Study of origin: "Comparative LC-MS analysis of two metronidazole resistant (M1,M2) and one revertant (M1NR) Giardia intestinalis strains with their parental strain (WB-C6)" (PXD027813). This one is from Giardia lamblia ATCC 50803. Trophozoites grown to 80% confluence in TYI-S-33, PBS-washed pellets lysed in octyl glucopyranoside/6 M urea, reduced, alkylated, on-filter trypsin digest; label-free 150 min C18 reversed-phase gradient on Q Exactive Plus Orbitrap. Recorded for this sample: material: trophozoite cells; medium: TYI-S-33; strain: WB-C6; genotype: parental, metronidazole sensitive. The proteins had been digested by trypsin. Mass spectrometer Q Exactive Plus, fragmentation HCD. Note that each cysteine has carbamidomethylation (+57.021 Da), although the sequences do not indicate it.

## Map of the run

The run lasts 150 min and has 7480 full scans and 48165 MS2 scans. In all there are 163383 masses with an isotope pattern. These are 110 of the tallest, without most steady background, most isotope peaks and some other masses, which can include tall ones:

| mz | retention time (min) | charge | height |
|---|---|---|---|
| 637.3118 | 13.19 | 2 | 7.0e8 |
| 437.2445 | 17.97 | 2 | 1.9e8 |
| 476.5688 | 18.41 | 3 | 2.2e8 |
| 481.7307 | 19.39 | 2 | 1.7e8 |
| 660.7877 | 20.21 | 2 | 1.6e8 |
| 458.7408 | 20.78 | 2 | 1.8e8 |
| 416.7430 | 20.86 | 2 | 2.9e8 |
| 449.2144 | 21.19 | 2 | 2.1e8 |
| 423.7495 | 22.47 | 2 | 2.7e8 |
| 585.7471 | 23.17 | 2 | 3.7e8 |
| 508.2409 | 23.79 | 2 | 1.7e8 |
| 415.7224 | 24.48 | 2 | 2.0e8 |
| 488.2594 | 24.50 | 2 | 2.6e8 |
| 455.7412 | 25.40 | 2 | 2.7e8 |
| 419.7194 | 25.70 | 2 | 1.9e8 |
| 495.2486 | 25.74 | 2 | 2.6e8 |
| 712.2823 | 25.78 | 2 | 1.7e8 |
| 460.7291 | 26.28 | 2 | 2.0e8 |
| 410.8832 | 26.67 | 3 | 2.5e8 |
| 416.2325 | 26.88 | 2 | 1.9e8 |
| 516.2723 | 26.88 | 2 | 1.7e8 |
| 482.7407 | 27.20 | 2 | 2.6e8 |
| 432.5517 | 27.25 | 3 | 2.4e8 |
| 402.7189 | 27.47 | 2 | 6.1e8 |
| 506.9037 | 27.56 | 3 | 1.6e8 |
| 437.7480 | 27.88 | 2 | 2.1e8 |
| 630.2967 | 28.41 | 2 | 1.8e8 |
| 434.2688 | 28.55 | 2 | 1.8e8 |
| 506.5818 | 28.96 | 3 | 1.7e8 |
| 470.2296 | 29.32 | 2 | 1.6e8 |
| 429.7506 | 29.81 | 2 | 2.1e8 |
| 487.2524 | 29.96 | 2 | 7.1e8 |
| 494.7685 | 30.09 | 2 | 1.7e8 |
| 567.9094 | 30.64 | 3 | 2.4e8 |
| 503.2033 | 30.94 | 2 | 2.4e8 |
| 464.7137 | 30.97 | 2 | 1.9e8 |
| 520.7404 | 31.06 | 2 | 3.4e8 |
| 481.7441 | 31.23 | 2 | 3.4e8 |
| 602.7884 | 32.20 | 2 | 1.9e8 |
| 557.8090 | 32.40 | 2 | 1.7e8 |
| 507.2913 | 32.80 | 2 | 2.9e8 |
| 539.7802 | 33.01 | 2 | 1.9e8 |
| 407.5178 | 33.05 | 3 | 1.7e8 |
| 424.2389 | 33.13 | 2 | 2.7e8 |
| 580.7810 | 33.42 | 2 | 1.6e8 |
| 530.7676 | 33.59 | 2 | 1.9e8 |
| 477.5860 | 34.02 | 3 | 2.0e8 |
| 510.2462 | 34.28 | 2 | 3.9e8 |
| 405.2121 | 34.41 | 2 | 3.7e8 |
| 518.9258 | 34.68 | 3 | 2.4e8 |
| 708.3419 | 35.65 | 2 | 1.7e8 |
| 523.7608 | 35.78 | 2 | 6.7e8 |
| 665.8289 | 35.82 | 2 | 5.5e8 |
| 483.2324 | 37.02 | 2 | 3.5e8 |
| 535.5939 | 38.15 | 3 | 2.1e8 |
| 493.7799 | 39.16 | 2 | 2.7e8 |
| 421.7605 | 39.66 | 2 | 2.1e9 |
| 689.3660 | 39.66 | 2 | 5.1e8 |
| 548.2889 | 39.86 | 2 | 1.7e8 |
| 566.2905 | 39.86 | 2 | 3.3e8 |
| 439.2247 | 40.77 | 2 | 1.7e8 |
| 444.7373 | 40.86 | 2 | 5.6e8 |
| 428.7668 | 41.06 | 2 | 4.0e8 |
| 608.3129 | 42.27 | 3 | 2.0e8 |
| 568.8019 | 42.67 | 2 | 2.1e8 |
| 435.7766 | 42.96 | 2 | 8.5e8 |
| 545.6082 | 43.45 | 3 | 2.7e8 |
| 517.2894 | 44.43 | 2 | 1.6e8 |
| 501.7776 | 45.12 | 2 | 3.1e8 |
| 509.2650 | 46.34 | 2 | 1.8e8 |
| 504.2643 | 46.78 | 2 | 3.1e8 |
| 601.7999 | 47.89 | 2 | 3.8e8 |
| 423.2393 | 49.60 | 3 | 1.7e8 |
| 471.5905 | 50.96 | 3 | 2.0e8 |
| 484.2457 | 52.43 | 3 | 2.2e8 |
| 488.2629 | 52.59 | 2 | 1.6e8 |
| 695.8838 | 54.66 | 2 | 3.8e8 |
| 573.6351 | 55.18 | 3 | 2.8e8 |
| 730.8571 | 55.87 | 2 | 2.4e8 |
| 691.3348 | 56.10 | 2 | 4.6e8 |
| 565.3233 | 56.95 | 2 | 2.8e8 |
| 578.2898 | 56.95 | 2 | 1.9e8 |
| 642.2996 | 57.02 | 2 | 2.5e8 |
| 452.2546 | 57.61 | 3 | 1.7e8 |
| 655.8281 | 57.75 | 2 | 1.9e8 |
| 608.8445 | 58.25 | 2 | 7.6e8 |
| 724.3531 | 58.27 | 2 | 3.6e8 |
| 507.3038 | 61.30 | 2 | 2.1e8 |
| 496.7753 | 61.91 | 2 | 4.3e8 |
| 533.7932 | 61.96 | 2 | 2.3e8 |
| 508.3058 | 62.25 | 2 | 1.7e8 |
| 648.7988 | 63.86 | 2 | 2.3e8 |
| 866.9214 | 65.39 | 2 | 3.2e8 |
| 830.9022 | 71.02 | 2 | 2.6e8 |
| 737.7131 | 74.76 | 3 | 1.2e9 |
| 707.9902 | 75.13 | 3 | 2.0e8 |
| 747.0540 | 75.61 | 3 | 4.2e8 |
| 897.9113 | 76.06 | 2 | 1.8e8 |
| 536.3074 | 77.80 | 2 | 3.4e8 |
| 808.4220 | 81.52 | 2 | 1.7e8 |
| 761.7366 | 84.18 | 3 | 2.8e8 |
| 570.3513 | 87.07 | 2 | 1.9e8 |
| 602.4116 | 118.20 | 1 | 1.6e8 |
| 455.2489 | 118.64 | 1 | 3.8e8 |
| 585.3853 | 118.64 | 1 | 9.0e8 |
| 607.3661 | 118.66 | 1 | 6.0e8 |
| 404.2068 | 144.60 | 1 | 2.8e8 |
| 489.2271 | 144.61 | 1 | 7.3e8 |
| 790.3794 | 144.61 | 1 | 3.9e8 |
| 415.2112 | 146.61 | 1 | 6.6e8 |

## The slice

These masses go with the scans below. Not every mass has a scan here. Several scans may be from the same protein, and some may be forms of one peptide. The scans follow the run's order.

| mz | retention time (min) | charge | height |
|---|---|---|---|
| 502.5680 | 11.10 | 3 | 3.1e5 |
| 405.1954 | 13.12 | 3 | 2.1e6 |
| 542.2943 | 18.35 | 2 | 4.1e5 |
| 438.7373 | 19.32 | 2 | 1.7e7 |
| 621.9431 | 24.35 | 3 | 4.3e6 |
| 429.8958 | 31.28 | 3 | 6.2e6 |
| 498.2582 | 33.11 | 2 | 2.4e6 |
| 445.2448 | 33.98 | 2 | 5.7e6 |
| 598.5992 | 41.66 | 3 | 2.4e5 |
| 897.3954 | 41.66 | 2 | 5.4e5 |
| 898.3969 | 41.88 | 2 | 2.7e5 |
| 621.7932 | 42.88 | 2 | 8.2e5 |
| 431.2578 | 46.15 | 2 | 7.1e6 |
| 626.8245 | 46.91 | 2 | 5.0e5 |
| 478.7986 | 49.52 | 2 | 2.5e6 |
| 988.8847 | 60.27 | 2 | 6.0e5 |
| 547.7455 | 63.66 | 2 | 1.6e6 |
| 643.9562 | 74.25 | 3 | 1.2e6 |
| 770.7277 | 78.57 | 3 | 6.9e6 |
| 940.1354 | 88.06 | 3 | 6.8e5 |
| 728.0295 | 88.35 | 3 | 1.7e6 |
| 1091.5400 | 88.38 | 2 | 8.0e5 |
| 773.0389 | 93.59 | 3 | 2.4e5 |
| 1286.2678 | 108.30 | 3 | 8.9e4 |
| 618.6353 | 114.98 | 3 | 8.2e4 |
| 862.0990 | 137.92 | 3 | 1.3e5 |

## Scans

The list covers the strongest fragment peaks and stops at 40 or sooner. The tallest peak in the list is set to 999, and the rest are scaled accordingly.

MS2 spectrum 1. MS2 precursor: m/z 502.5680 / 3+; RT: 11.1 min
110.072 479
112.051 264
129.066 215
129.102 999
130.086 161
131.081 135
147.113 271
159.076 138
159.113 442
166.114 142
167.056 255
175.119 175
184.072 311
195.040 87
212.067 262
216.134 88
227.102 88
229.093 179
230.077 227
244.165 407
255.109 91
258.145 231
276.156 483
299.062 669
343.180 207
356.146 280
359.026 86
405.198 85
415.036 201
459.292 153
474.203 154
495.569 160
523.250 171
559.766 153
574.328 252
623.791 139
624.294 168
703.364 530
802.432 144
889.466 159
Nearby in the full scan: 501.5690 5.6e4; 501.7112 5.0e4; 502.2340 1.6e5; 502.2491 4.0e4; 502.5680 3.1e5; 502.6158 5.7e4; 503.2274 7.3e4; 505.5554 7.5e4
Leading candidate: NNSANDSVEDSKPK with an M+1 precursor - confident, 99%
Peak assignments: y1-H2O+ (129.102), y6+ (703.364), y2+ (244.165), y1+ (147.113), b2-NH3+ (212.067), y6-H2O++ (343.180), b2+ (229.093), y1-NH3+ (130.086), y8+ (889.466), y10++ (559.766), y4+ (459.292), y7+ (802.432)

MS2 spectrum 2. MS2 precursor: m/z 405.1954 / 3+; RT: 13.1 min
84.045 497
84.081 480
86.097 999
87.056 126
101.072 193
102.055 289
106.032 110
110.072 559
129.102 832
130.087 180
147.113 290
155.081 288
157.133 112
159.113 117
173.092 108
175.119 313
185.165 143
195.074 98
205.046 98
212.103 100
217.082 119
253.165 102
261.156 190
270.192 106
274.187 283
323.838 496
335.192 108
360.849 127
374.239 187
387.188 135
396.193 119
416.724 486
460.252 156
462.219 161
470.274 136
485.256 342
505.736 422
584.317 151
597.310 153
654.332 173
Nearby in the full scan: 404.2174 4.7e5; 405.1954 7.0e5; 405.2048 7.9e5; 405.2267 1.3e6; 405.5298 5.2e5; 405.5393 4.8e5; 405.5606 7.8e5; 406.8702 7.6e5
Leading candidate: DEHYSRPGPR - probable, 90%
Peak assignments: imm(H) (110.072), imm(E-H2O) (84.045), y8+++ (323.838), y7++ (416.724), y8++ (485.256), y1+ (175.119), imm(E) (102.055), a2+ (217.082), y6++ (335.192)

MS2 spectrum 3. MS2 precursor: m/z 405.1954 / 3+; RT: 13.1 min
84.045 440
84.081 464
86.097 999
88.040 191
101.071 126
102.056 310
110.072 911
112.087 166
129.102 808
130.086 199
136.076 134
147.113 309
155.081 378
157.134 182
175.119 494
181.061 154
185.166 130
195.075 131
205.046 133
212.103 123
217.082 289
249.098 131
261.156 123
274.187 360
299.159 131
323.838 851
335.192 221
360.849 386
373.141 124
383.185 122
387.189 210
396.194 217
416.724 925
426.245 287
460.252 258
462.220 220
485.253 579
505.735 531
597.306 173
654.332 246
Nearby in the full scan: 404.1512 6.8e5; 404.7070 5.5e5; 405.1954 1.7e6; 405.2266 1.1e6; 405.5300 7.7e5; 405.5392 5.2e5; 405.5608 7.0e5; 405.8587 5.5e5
The same precursor as scan 2 and at about the same time. The peaks in common include that scan's y1+, y6++, y7++, y8++ and y8+++.
Leading candidate: DEHYSRPGPR - confident, 99%
Peak assignments: y7++ (416.724), imm(H) (110.072), y8+++ (323.838), y8++ (485.253), y1+ (175.119), imm(E-H2O) (84.045), imm(E) (102.056), a2+ (217.082), y4+ (426.245), y6++ (335.192), a1+ (88.040), imm(R-NH3) (112.087), imm(Y) (136.076)

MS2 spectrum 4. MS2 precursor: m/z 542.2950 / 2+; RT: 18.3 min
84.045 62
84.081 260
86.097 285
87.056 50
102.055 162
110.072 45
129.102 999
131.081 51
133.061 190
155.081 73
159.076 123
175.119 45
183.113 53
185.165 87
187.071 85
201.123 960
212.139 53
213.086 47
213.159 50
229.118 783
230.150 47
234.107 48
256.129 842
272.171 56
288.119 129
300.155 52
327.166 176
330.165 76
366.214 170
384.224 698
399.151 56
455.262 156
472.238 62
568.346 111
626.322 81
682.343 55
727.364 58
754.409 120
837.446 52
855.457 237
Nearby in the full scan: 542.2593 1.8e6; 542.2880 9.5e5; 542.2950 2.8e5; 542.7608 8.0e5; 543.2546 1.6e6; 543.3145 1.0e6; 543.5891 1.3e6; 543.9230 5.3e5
Leading candidate: unknown

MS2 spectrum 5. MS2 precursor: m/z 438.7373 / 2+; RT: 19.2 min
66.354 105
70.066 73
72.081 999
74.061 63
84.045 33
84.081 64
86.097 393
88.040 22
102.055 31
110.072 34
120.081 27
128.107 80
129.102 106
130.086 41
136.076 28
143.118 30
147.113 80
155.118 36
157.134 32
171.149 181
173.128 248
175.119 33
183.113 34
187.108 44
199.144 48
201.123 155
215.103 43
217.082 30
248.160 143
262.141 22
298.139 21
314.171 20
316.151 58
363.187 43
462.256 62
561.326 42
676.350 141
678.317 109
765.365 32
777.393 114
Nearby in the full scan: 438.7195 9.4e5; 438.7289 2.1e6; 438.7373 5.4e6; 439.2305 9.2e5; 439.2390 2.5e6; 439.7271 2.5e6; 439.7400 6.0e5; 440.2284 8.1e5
Leading candidate: VTDVVDTK - confident, 99%
Peak assignments: imm(V) (72.081), a2+ (173.128), int. VV-CO (171.149), b2+ (201.123), y2+ (248.160), y6+ (676.350), y7+ (777.393), y1-H2O+ (129.102), y1+ (147.113), imm(K-NH3) (84.081), imm(T) (74.061), y4+ (462.256), b3+ (316.151), int. VV (199.144), int. DV-CO (187.108), int. DV (215.103), y3+ (363.187), y5+ (561.326), y1-NH3+ (130.086), b2-H2O+ (183.113), int. TD (217.082), imm(D) (88.040), b3-H2O+ (298.139), int. DVV (314.171)

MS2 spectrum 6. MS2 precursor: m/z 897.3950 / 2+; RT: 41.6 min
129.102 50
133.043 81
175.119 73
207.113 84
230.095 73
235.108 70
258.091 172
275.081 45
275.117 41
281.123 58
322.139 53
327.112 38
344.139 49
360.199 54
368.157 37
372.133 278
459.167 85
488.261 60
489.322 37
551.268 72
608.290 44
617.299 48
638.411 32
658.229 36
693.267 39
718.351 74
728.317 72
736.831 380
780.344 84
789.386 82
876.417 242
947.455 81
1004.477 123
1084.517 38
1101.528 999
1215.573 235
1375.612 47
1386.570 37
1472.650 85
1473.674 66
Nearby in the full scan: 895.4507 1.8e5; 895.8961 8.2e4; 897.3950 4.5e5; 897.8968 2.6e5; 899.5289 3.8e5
Leading candidate: SFSPCNPGASATEQANR - confident, 99%
Peak assignments: y11+ (1101.528), y14++ (736.831), int. PCN (372.133), y8+ (876.417), y12+ (1215.573), int. PC (258.091), y10+ (1004.477), int. SPCN (459.167), y14+ (1472.650), a2+ (207.113), y15++ (780.344), y7+ (789.386), y9+ (947.455), imm(C(cam)) (133.043), y6+ (718.351), int. PC-CO (230.095), y1+ (175.119), y14-NH3++ (728.317), y11++ (551.268), b2+ (235.108), y4+ (488.261), y3+ (360.199), b3+ (322.139), y5+ (617.299), y13+ (1375.612), int. CN (275.081), y12++ (608.290), b6+ (693.267)

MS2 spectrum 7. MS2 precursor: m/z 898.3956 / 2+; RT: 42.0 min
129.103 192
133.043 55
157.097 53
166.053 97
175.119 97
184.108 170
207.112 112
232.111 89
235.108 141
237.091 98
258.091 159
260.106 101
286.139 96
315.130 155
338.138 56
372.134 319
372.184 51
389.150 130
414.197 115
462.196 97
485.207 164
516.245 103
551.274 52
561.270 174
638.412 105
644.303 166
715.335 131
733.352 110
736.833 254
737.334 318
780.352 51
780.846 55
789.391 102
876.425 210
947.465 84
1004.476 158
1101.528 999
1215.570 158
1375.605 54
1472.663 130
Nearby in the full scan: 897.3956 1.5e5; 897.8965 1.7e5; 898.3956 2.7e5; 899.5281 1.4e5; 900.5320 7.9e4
Leading candidate: SFSPCNPGASATEQANR with an M+2 precursor - probable, 90%
Peak assignments: y11+ (1101.528), int. PCN (372.134), y14++ iso1 (737.334), y14++ (736.833), y8+ (876.425), int. PC (258.091), y10+ (1004.476), y12+ (1215.570), b2+ (235.108), y14+ (1472.663), a2+ (207.112), y7+ (789.391), y1+ (175.119), y9+ (947.465), imm(C(cam)) (133.043), y13+ (1375.605), y11++ (551.274), y15++ (780.352)

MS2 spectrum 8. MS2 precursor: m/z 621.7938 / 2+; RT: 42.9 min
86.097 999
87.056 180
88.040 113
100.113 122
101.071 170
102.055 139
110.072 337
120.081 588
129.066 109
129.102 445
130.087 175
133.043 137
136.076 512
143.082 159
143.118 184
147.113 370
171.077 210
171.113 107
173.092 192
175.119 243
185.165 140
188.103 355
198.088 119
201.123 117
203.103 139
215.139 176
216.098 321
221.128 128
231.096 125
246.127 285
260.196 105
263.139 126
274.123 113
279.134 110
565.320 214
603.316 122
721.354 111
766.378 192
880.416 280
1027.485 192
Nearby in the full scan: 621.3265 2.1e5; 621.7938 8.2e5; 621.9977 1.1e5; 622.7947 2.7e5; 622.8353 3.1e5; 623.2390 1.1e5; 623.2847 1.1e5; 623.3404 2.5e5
Leading candidate: NTFNYNDNIK - confident, 99%
Peak assignments: imm(L/I) (86.097), imm(F) (120.081), imm(Y) (136.076), y1-H2O+ (129.102), y1+ (147.113), a2+ (188.103), b2+ (216.098), y7+ (880.416), y6+ (766.378), y8+ (1027.485), a1+ (87.056), y1-NH3+ (130.087), y5+ (603.316), b2-H2O+ (198.088), imm(D) (88.040), y2+ (260.196)

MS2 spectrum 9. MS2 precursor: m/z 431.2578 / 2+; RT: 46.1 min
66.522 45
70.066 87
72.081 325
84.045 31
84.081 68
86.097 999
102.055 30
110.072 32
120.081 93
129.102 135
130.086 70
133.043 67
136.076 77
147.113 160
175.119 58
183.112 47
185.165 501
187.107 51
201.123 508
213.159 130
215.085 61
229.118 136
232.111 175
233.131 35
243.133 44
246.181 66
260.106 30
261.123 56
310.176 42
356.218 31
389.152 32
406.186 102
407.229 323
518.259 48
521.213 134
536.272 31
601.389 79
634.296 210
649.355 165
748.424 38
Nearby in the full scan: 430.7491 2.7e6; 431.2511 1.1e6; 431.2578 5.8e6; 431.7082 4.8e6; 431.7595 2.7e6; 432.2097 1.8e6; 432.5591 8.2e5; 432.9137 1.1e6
Leading candidate: LVIEPYK - confident, 99%
Peak assignments: imm(L/I) (86.097), a2+ (185.165), imm(V) (72.081), y3+ (407.229), y5+ (649.355), y1+ (147.113), y1-H2O+ (129.102), b2+ (213.159), imm(P) (70.066), imm(Y) (136.076), y1-NH3+ (130.086), imm(K-NH3) (84.081), int. PY (261.123), y4-H2O+ (518.259), int. IE (243.133), y2+ (310.176), y6+ (748.424), imm(E-H2O) (84.045), y4+ (536.272), imm(E) (102.055)

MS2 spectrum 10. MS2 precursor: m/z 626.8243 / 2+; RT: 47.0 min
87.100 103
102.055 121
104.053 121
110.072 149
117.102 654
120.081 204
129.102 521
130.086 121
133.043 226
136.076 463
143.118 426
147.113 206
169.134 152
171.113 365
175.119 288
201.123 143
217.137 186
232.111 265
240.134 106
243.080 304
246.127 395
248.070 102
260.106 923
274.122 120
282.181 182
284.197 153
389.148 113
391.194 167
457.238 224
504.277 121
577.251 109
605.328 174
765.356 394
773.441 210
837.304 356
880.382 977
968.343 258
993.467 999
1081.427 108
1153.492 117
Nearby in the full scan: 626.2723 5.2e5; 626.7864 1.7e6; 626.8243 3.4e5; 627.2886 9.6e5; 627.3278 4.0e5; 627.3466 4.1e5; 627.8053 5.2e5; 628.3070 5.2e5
Leading candidate: KENLESYLEK - possible, 60%; another sequence or form - possible, 40%
Peak assignments: y1-H2O+ (129.102), imm(Y) (136.076), y1+ (147.113), imm(E) (102.055), y1-NH3+ (130.086), b2-H2O+ (240.134)

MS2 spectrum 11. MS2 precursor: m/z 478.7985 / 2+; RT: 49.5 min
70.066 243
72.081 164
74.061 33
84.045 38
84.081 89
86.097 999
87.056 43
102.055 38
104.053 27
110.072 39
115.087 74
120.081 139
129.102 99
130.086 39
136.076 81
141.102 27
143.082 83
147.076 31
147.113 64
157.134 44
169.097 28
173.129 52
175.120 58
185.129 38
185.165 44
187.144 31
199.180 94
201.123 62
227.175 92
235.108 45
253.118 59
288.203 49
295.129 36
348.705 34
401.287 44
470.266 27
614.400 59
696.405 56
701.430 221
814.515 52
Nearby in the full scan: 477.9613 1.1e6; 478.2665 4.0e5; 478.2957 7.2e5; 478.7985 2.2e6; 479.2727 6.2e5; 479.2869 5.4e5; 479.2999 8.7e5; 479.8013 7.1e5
Leading candidate: AAISNVIIR - confident, 99%
Peak assignments: imm(L/I) (86.097), y6+ (701.430), imm(V) (72.081), int. II-CO (199.180), int. II (227.175), b2+ (143.082), a2+ (115.087), int. IS (201.123), y5+ (614.400), y1+ (175.120), int. IS-CO (173.129), y7+ (814.515), y2+ (288.203), y3+ (401.287), int. AI-CO (157.134), imm(N) (87.056), int. AI (185.129)

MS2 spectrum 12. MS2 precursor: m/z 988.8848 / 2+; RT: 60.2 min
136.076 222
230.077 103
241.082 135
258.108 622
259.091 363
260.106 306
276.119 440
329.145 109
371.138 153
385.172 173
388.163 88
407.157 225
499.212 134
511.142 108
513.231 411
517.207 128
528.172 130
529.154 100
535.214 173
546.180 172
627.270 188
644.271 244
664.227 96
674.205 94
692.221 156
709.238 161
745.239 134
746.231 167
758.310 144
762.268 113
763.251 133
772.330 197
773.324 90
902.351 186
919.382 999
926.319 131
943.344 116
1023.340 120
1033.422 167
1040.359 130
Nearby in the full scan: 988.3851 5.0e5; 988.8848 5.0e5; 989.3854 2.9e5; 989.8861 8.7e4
Leading candidate: SNDNDYAYNPSAEQMQE with an M+1 precursor - probable, 90%
Peak assignments: y8+ (919.382), y2-H2O+ (258.108), y2+ (276.119), int. PSAEQ (513.231), y2-NH3+ (259.091), int. QM (260.106), int. PSAEQM (644.271), y3+ (407.157), imm(Y) (136.076), y8-NH3+ (902.351), int. PSAE (385.172), y4+ (535.214), b5+ (546.180), y9+ (1033.422), b6+ (709.238), b6-NH3+ (692.221), b7-NH3+ (763.251), b8-NH3+ (926.319), b5-H2O+ (528.172), b9-NH3+ (1040.359), y4-H2O+ (517.207), b8+ (943.344), b7-H2O+ (762.268), int. AEQ (329.145), int. ND (230.077), b5-NH3+ (529.154), int. QMQ (388.163)

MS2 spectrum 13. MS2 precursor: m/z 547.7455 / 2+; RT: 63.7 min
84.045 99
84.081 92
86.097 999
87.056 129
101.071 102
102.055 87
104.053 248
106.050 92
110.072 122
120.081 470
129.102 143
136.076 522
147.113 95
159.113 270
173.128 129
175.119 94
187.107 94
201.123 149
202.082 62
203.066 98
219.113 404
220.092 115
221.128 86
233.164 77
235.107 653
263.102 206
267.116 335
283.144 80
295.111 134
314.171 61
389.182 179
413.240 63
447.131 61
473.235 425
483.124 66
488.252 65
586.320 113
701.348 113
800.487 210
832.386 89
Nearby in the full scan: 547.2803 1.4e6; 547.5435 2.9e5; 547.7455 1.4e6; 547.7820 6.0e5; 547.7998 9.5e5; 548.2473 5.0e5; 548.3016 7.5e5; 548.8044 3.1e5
Leading candidate: DFMDIPNDK - confident, 99%
Peak assignments: imm(L/I) (86.097), a2+ (235.107), imm(F) (120.081), y4+ (473.235), imm(M) (104.053), b2+ (263.102), y1-H2O+ (129.102), imm(N) (87.056), y5+ (586.320), y6+ (701.348), y1+ (147.113), imm(K-NH3) (84.081), y7+ (832.386)

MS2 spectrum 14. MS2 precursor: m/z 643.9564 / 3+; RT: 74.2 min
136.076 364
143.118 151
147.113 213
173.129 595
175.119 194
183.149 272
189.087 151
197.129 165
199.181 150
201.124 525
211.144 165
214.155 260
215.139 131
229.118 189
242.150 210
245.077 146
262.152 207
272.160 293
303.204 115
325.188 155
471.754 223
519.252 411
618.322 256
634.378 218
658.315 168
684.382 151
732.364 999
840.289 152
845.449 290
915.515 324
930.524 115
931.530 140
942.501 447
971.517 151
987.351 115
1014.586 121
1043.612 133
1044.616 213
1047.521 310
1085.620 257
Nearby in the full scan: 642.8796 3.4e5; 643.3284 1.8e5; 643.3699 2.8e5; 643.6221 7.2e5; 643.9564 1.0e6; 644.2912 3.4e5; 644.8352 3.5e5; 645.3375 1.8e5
Leading candidate: STEDEYDFPINVQESR with an M+1 precursor - confident, 99%
Peak assignments: y6+ (732.364), y8+ (942.501), y4+ (519.252), imm(Y) (136.076), y7+ (845.449), y5+ (618.322), y8++ (471.754), y2+ (262.152), y1+ (175.119), int. PIN (325.188), b7+ (840.289), b2+ (189.087), b8+ (987.351)

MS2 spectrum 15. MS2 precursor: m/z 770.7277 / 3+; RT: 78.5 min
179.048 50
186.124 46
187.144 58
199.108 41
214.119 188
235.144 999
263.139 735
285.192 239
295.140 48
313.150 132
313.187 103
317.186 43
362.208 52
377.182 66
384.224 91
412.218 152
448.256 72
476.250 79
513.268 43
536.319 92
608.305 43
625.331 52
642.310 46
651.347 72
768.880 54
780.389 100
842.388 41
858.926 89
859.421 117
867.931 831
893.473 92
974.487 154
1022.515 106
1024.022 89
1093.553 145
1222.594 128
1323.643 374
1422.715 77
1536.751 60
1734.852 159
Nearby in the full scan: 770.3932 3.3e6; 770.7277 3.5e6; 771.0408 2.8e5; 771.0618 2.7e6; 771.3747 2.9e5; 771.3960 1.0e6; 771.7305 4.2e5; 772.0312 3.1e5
Leading candidate: VYVGGVPTNVTEAEIEDNFKK with an M+1 precursor - confident, 99%
Peak assignments: a2+ (235.144), y15++ (867.931), b2+ (263.139), y11+ (1323.643), int. NV (214.119), y15+ (1734.852), y18++ (974.487), int. VPTN (412.218), y9+ (1093.553), int. PTN (313.150), y10+ (1222.594), y15-NH3++ (859.421), y8+ (1022.515), int. VGGV (313.187), y6+ (780.389), y4+ (536.319), y7+ (893.473), y19++ (1024.022), y15-H2O++ (858.926), b5+ (476.250), y12+ (1422.715), a5+ (448.256), y5+ (651.347), int. YVGG (377.182), y13+ (1536.751), y13++ (768.880), b3+ (362.208), int. PTN-H2O (295.140), int. PTNVTE (642.310), int. NV-CO (186.124), int. PTNVT (513.268), int. PT (199.108)

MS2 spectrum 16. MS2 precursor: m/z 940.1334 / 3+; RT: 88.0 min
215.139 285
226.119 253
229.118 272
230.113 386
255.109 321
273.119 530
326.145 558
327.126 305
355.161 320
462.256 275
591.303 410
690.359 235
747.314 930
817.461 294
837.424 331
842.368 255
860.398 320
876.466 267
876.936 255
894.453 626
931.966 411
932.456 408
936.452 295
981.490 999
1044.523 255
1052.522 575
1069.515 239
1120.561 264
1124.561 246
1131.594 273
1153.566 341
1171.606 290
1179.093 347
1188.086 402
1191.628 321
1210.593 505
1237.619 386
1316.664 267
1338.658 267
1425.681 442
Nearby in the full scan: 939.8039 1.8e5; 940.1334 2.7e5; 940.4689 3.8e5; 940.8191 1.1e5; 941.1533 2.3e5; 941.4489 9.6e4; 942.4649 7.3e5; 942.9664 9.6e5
Leading candidate: ANSAVESAIVAHELSGAGTASGFVEDTVK with an M+1 precursor - confident, 99%
Peak assignments: y9+ (981.490), y8+ (894.453), y10+ (1052.522), b4-H2O+ (326.145), b3+ (273.119), y12+ (1210.593), y15+ (1425.681), y5+ (591.303), y24++ (1188.086), y25++ (1237.619), int. AGT (230.113), y24-H2O++ (1179.093), y11+ (1153.566), y7+ (837.424), b3-H2O+ (255.109), b4-NH3+ (327.126), y4+ (462.256), int. VE (229.118), y27++ (1316.664), y14+ (1338.658), y21++ (1044.523), y6+ (690.359)

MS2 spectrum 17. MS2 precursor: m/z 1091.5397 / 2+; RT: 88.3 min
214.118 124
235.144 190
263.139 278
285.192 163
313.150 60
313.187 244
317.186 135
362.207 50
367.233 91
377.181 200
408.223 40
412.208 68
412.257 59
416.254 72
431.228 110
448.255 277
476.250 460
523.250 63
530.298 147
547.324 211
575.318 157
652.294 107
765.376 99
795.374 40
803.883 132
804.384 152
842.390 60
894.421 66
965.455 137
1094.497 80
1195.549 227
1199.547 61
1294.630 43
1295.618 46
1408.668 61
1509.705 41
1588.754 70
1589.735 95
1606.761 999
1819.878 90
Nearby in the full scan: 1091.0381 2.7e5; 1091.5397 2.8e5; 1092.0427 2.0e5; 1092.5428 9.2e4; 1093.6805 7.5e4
Leading candidate: VYVGGVPTNVTEAEIEDNFK with an M+1 precursor - confident, 99%
Peak assignments: y14+ (1606.761), b5+ (476.250), b2+ (263.139), a5+ (448.255), int. VGGV (313.187), y10+ (1195.549), a6+ (547.324), int. YVGG (377.181), a2+ (235.144), b6+ (575.318), y14++ iso1 (804.384), y8+ (965.455), y14++ (803.883), int. NV (214.118), y5+ (652.294), y6+ (765.376), y14-NH3+ (1589.735), y17+ (1819.878), y9+ (1094.497), y14-H2O+ (1588.754), y7+ (894.421), y4+ (523.250), y12+ (1408.668), int. PTN (313.150), b3+ (362.207), y13+ (1509.705), y3+ (408.223), y14-NH3++ (795.374)

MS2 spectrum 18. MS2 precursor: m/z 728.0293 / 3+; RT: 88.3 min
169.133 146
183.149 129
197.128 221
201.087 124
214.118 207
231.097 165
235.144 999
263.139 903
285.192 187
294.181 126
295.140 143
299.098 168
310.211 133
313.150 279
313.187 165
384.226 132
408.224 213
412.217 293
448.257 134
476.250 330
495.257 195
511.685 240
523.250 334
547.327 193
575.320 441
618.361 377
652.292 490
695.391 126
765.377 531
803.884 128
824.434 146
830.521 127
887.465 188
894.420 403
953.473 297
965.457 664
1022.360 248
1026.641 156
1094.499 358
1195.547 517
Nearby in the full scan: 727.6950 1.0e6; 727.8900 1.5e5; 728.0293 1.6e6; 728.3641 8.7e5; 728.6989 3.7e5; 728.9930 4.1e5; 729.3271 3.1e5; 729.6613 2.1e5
Leading candidate: VYVGGVPTNVTEAEIEDNFK with an M+1 precursor - confident, 99%
Peak assignments: a2+ (235.144), b2+ (263.139), y8+ (965.457), y6+ (765.377), y10+ (1195.547), y5+ (652.292), b6+ (575.320), y7+ (894.420), y9+ (1094.499), y4+ (523.250), b5+ (476.250), int. VPTN (412.217), int. PTN (313.150), int. VP (197.128), y3+ (408.224), int. NV (214.118), a6+ (547.327), b9+ (887.465), int. VGGV (313.187), int. TE (231.097), int. VP-CO (169.133), int. PTN-H2O (295.140), a5+ (448.257), y14++ (803.884), y2+ (294.181), int. EA (201.087)

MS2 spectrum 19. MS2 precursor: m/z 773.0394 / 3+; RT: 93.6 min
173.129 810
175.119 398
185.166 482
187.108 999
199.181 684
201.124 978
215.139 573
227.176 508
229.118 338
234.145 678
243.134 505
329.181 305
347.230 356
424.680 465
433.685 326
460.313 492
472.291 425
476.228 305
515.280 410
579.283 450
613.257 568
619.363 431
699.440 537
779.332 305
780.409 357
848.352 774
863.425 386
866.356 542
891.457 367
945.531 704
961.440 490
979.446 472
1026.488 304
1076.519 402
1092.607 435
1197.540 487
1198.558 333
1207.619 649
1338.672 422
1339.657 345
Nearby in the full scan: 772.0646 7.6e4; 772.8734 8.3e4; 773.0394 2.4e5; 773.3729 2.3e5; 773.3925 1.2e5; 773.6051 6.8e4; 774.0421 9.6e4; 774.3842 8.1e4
Leading candidate: PGAEHDATSIMDFDEQILLSK - probable, 90%
Peak assignments: b9-H2O+ (848.352), y8+ (945.531), y2+ (234.145), y10+ (1207.619), b12++ (613.257), b9+ (866.356), y4+ (460.313), b10-H2O+ (961.440), b10+ (979.446), b9-H2O++ (424.680), y9+ (1092.607), y11+ (1338.672), y3+ (347.230), b9++ (433.685), b8+ (779.332)

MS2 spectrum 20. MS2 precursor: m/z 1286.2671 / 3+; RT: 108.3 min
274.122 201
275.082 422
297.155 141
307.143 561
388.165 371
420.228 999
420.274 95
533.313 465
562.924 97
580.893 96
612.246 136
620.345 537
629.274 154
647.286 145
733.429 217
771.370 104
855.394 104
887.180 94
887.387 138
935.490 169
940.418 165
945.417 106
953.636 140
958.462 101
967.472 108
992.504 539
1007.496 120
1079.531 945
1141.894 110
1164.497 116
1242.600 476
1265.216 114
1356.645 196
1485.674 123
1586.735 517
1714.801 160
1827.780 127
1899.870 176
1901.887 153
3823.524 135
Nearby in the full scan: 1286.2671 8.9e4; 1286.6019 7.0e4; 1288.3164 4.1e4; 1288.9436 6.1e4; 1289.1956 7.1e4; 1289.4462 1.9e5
Leading candidate: NCIGTTPNVLADEDITELGQQTENYSGSDLSILCK with an M+1 precursor - probable, 95%; NCIGTTPN[+0.9840]VLADEDITELGQQTENYSGSDLSILCK - unlikely, 5%
The 1 Da shift has two readings: isotope or deamidation.
Peak assignments (top candidate): y3+ (420.228), y10+ (1079.531), y2+ (307.143), y9+ (992.504), y5+ (620.345), y14+ (1586.735), y11+ (1242.600), y4+ (533.313), b2+ (275.082), b3+ (388.165), y6+ (733.429), int. CI (274.122), y12+ (1356.645), y17+ (1899.870), y8+ (935.490), b9-NH3+ (940.418), b16+ (1714.801), b6-H2O+ (629.274), b6+ (647.286), y13+ (1485.674)

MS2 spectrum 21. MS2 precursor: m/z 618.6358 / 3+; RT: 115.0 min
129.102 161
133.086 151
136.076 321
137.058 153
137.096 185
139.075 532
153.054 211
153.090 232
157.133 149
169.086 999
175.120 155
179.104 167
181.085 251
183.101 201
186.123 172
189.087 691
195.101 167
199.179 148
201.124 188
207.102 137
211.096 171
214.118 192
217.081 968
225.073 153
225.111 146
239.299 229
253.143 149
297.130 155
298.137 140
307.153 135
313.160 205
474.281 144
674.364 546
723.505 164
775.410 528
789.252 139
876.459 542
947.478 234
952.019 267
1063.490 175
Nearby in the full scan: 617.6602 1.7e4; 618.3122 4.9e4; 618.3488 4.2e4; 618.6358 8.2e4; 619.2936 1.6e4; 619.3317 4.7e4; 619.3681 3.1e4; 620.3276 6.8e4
Leading candidate: SELDDVFTATTAEWLR - probable, 90%
Peak assignments: b2+ (217.081), a2+ (189.087), y5+ (674.364), y7+ (876.459), y6+ (775.410), y8+ (947.478), y1+ (175.120), y3+ (474.281)

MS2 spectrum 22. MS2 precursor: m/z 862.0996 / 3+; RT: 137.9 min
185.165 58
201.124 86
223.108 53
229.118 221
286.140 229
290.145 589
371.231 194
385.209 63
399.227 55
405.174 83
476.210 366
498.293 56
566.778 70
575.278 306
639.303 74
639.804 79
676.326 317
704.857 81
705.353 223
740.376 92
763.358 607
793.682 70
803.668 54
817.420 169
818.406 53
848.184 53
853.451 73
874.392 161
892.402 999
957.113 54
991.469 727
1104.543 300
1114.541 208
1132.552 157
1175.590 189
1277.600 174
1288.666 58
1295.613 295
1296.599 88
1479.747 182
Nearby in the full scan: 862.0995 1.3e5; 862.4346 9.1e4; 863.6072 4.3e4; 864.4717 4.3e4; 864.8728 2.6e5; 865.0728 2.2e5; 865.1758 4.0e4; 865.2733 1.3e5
Leading candidate: IDGLVDGFVESYLALVESTVADDR with an M+1 precursor - confident, 99%
Peak assignments: y8+ (892.402), y9+ (991.469), y7+ (763.358), y2+ (290.145), y4+ (476.210), y6+ (676.326), y5+ (575.278), y10+ (1104.543), b12+ (1295.613), b3+ (286.140), b2+ (229.118), b11-H2O+ (1114.541), a4+ (371.231), y11+ (1175.590), b14+ (1479.747), b12-H2O+ (1277.600), y8-H2O+ (874.392), b11+ (1132.552), a2+ (201.124), y3+ (405.174), int. DGLV (385.209), y12+ (1288.666), b5+ (498.293), b4+ (399.227)

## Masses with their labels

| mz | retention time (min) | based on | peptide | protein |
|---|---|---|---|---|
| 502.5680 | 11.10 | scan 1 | NNSANDSVEDSKPK with an M+1 precursor | Vacuolar protein sorting 4a (E2RU40) |
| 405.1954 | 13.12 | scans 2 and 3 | DEHYSRPGPR | RNA binding protein (A8B7N0) |
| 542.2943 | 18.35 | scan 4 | no label | - |
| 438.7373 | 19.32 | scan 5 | VTDVVDTK | RNA binding protein (A8B7N0) |
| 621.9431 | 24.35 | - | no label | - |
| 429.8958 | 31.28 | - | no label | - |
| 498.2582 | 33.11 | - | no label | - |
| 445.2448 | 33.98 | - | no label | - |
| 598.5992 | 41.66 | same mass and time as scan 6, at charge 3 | SFSPCNPGASATEQANR | Uncharacterized protein (A0A644EYQ7) |
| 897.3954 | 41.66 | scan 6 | SFSPCNPGASATEQANR | Uncharacterized protein (A0A644EYQ7) |
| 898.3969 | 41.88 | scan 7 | SFSPCNPGASATEQANR with an M+2 precursor | Uncharacterized protein (A0A644EYQ7) |
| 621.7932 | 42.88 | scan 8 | NTFNYNDNIK | Uncharacterized protein (A0A644EYQ7) |
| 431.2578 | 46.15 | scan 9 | LVIEPYK | RNA binding protein (A8B7N0) |
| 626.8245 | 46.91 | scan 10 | KENLESYLEK (uncertain) | Vacuolar protein sorting 4a (E2RU40), if the peptide is right |
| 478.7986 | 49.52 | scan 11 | AAISNVIIR | Vacuolar protein sorting 4a (E2RU40) |
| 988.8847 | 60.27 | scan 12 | SNDNDYAYNPSAEQMQE with an M+1 precursor | RNA binding protein (A8B7N0) |
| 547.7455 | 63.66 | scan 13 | DFMDIPNDK | Vacuolar protein sorting 4a (E2RU40) |
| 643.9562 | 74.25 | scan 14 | STEDEYDFPINVQESR with an M+1 precursor | RNA binding protein (A8B7N0) |
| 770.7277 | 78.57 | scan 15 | VYVGGVPTNVTEAEIEDNFKK with an M+1 precursor | RNA binding protein (A8B7N0) |
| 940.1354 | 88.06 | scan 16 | ANSAVESAIVAHELSGAGTASGFVEDTVK with an M+1 precursor | Uncharacterized protein (A0A644EYQ7) |
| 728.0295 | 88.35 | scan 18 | VYVGGVPTNVTEAEIEDNFK with an M+1 precursor | RNA binding protein (A8B7N0) |
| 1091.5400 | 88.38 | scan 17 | VYVGGVPTNVTEAEIEDNFK with an M+1 precursor | RNA binding protein (A8B7N0) |
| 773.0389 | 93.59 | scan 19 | PGAEHDATSIMDFDEQILLSK | Uncharacterized protein (A0A644EYQ7) |
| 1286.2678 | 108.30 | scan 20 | NCIGTTPNVLADEDITELGQQTENYSGSDLSILCK with an M+1 precursor | Vacuolar protein sorting 4a (E2RU40) |
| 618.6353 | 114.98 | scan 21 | SELDDVFTATTAEWLR | Uncharacterized protein (A0A644EYQ7) |
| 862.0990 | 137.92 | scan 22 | IDGLVDGFVESYLALVESTVADDR with an M+1 precursor | Uncharacterized protein (A0A644EYQ7) |

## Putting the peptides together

- Scans 1, 11, 13 and 20: 4 peptides of Vacuolar protein sorting 4a (GL50803_00101906, E2RU40). These scans cover residues 111-124, 139-147, 333-367 and 406-414 of its 454 residues. Scan 10 may belong here too.
- Scans 2, 3, 5, 9, 12, 14, 15, 17 and 18: 7 peptides of RNA binding protein (GL50803_0011186, A8B7N0). These scans cover residues 8-28, 32-39, 118-127, 210-216 and 241-273 of its 273 residues.
- Scans 6, 7, 8, 16, 19, 21 and 22: 6 peptides of Uncharacterized protein (GL50803_0094117, A0A644EYQ7). These scans cover residues 679-702, 744-764, 1468-1483, 1677-1686, 1788-1816 and 1864-1880 of its 2180 residues.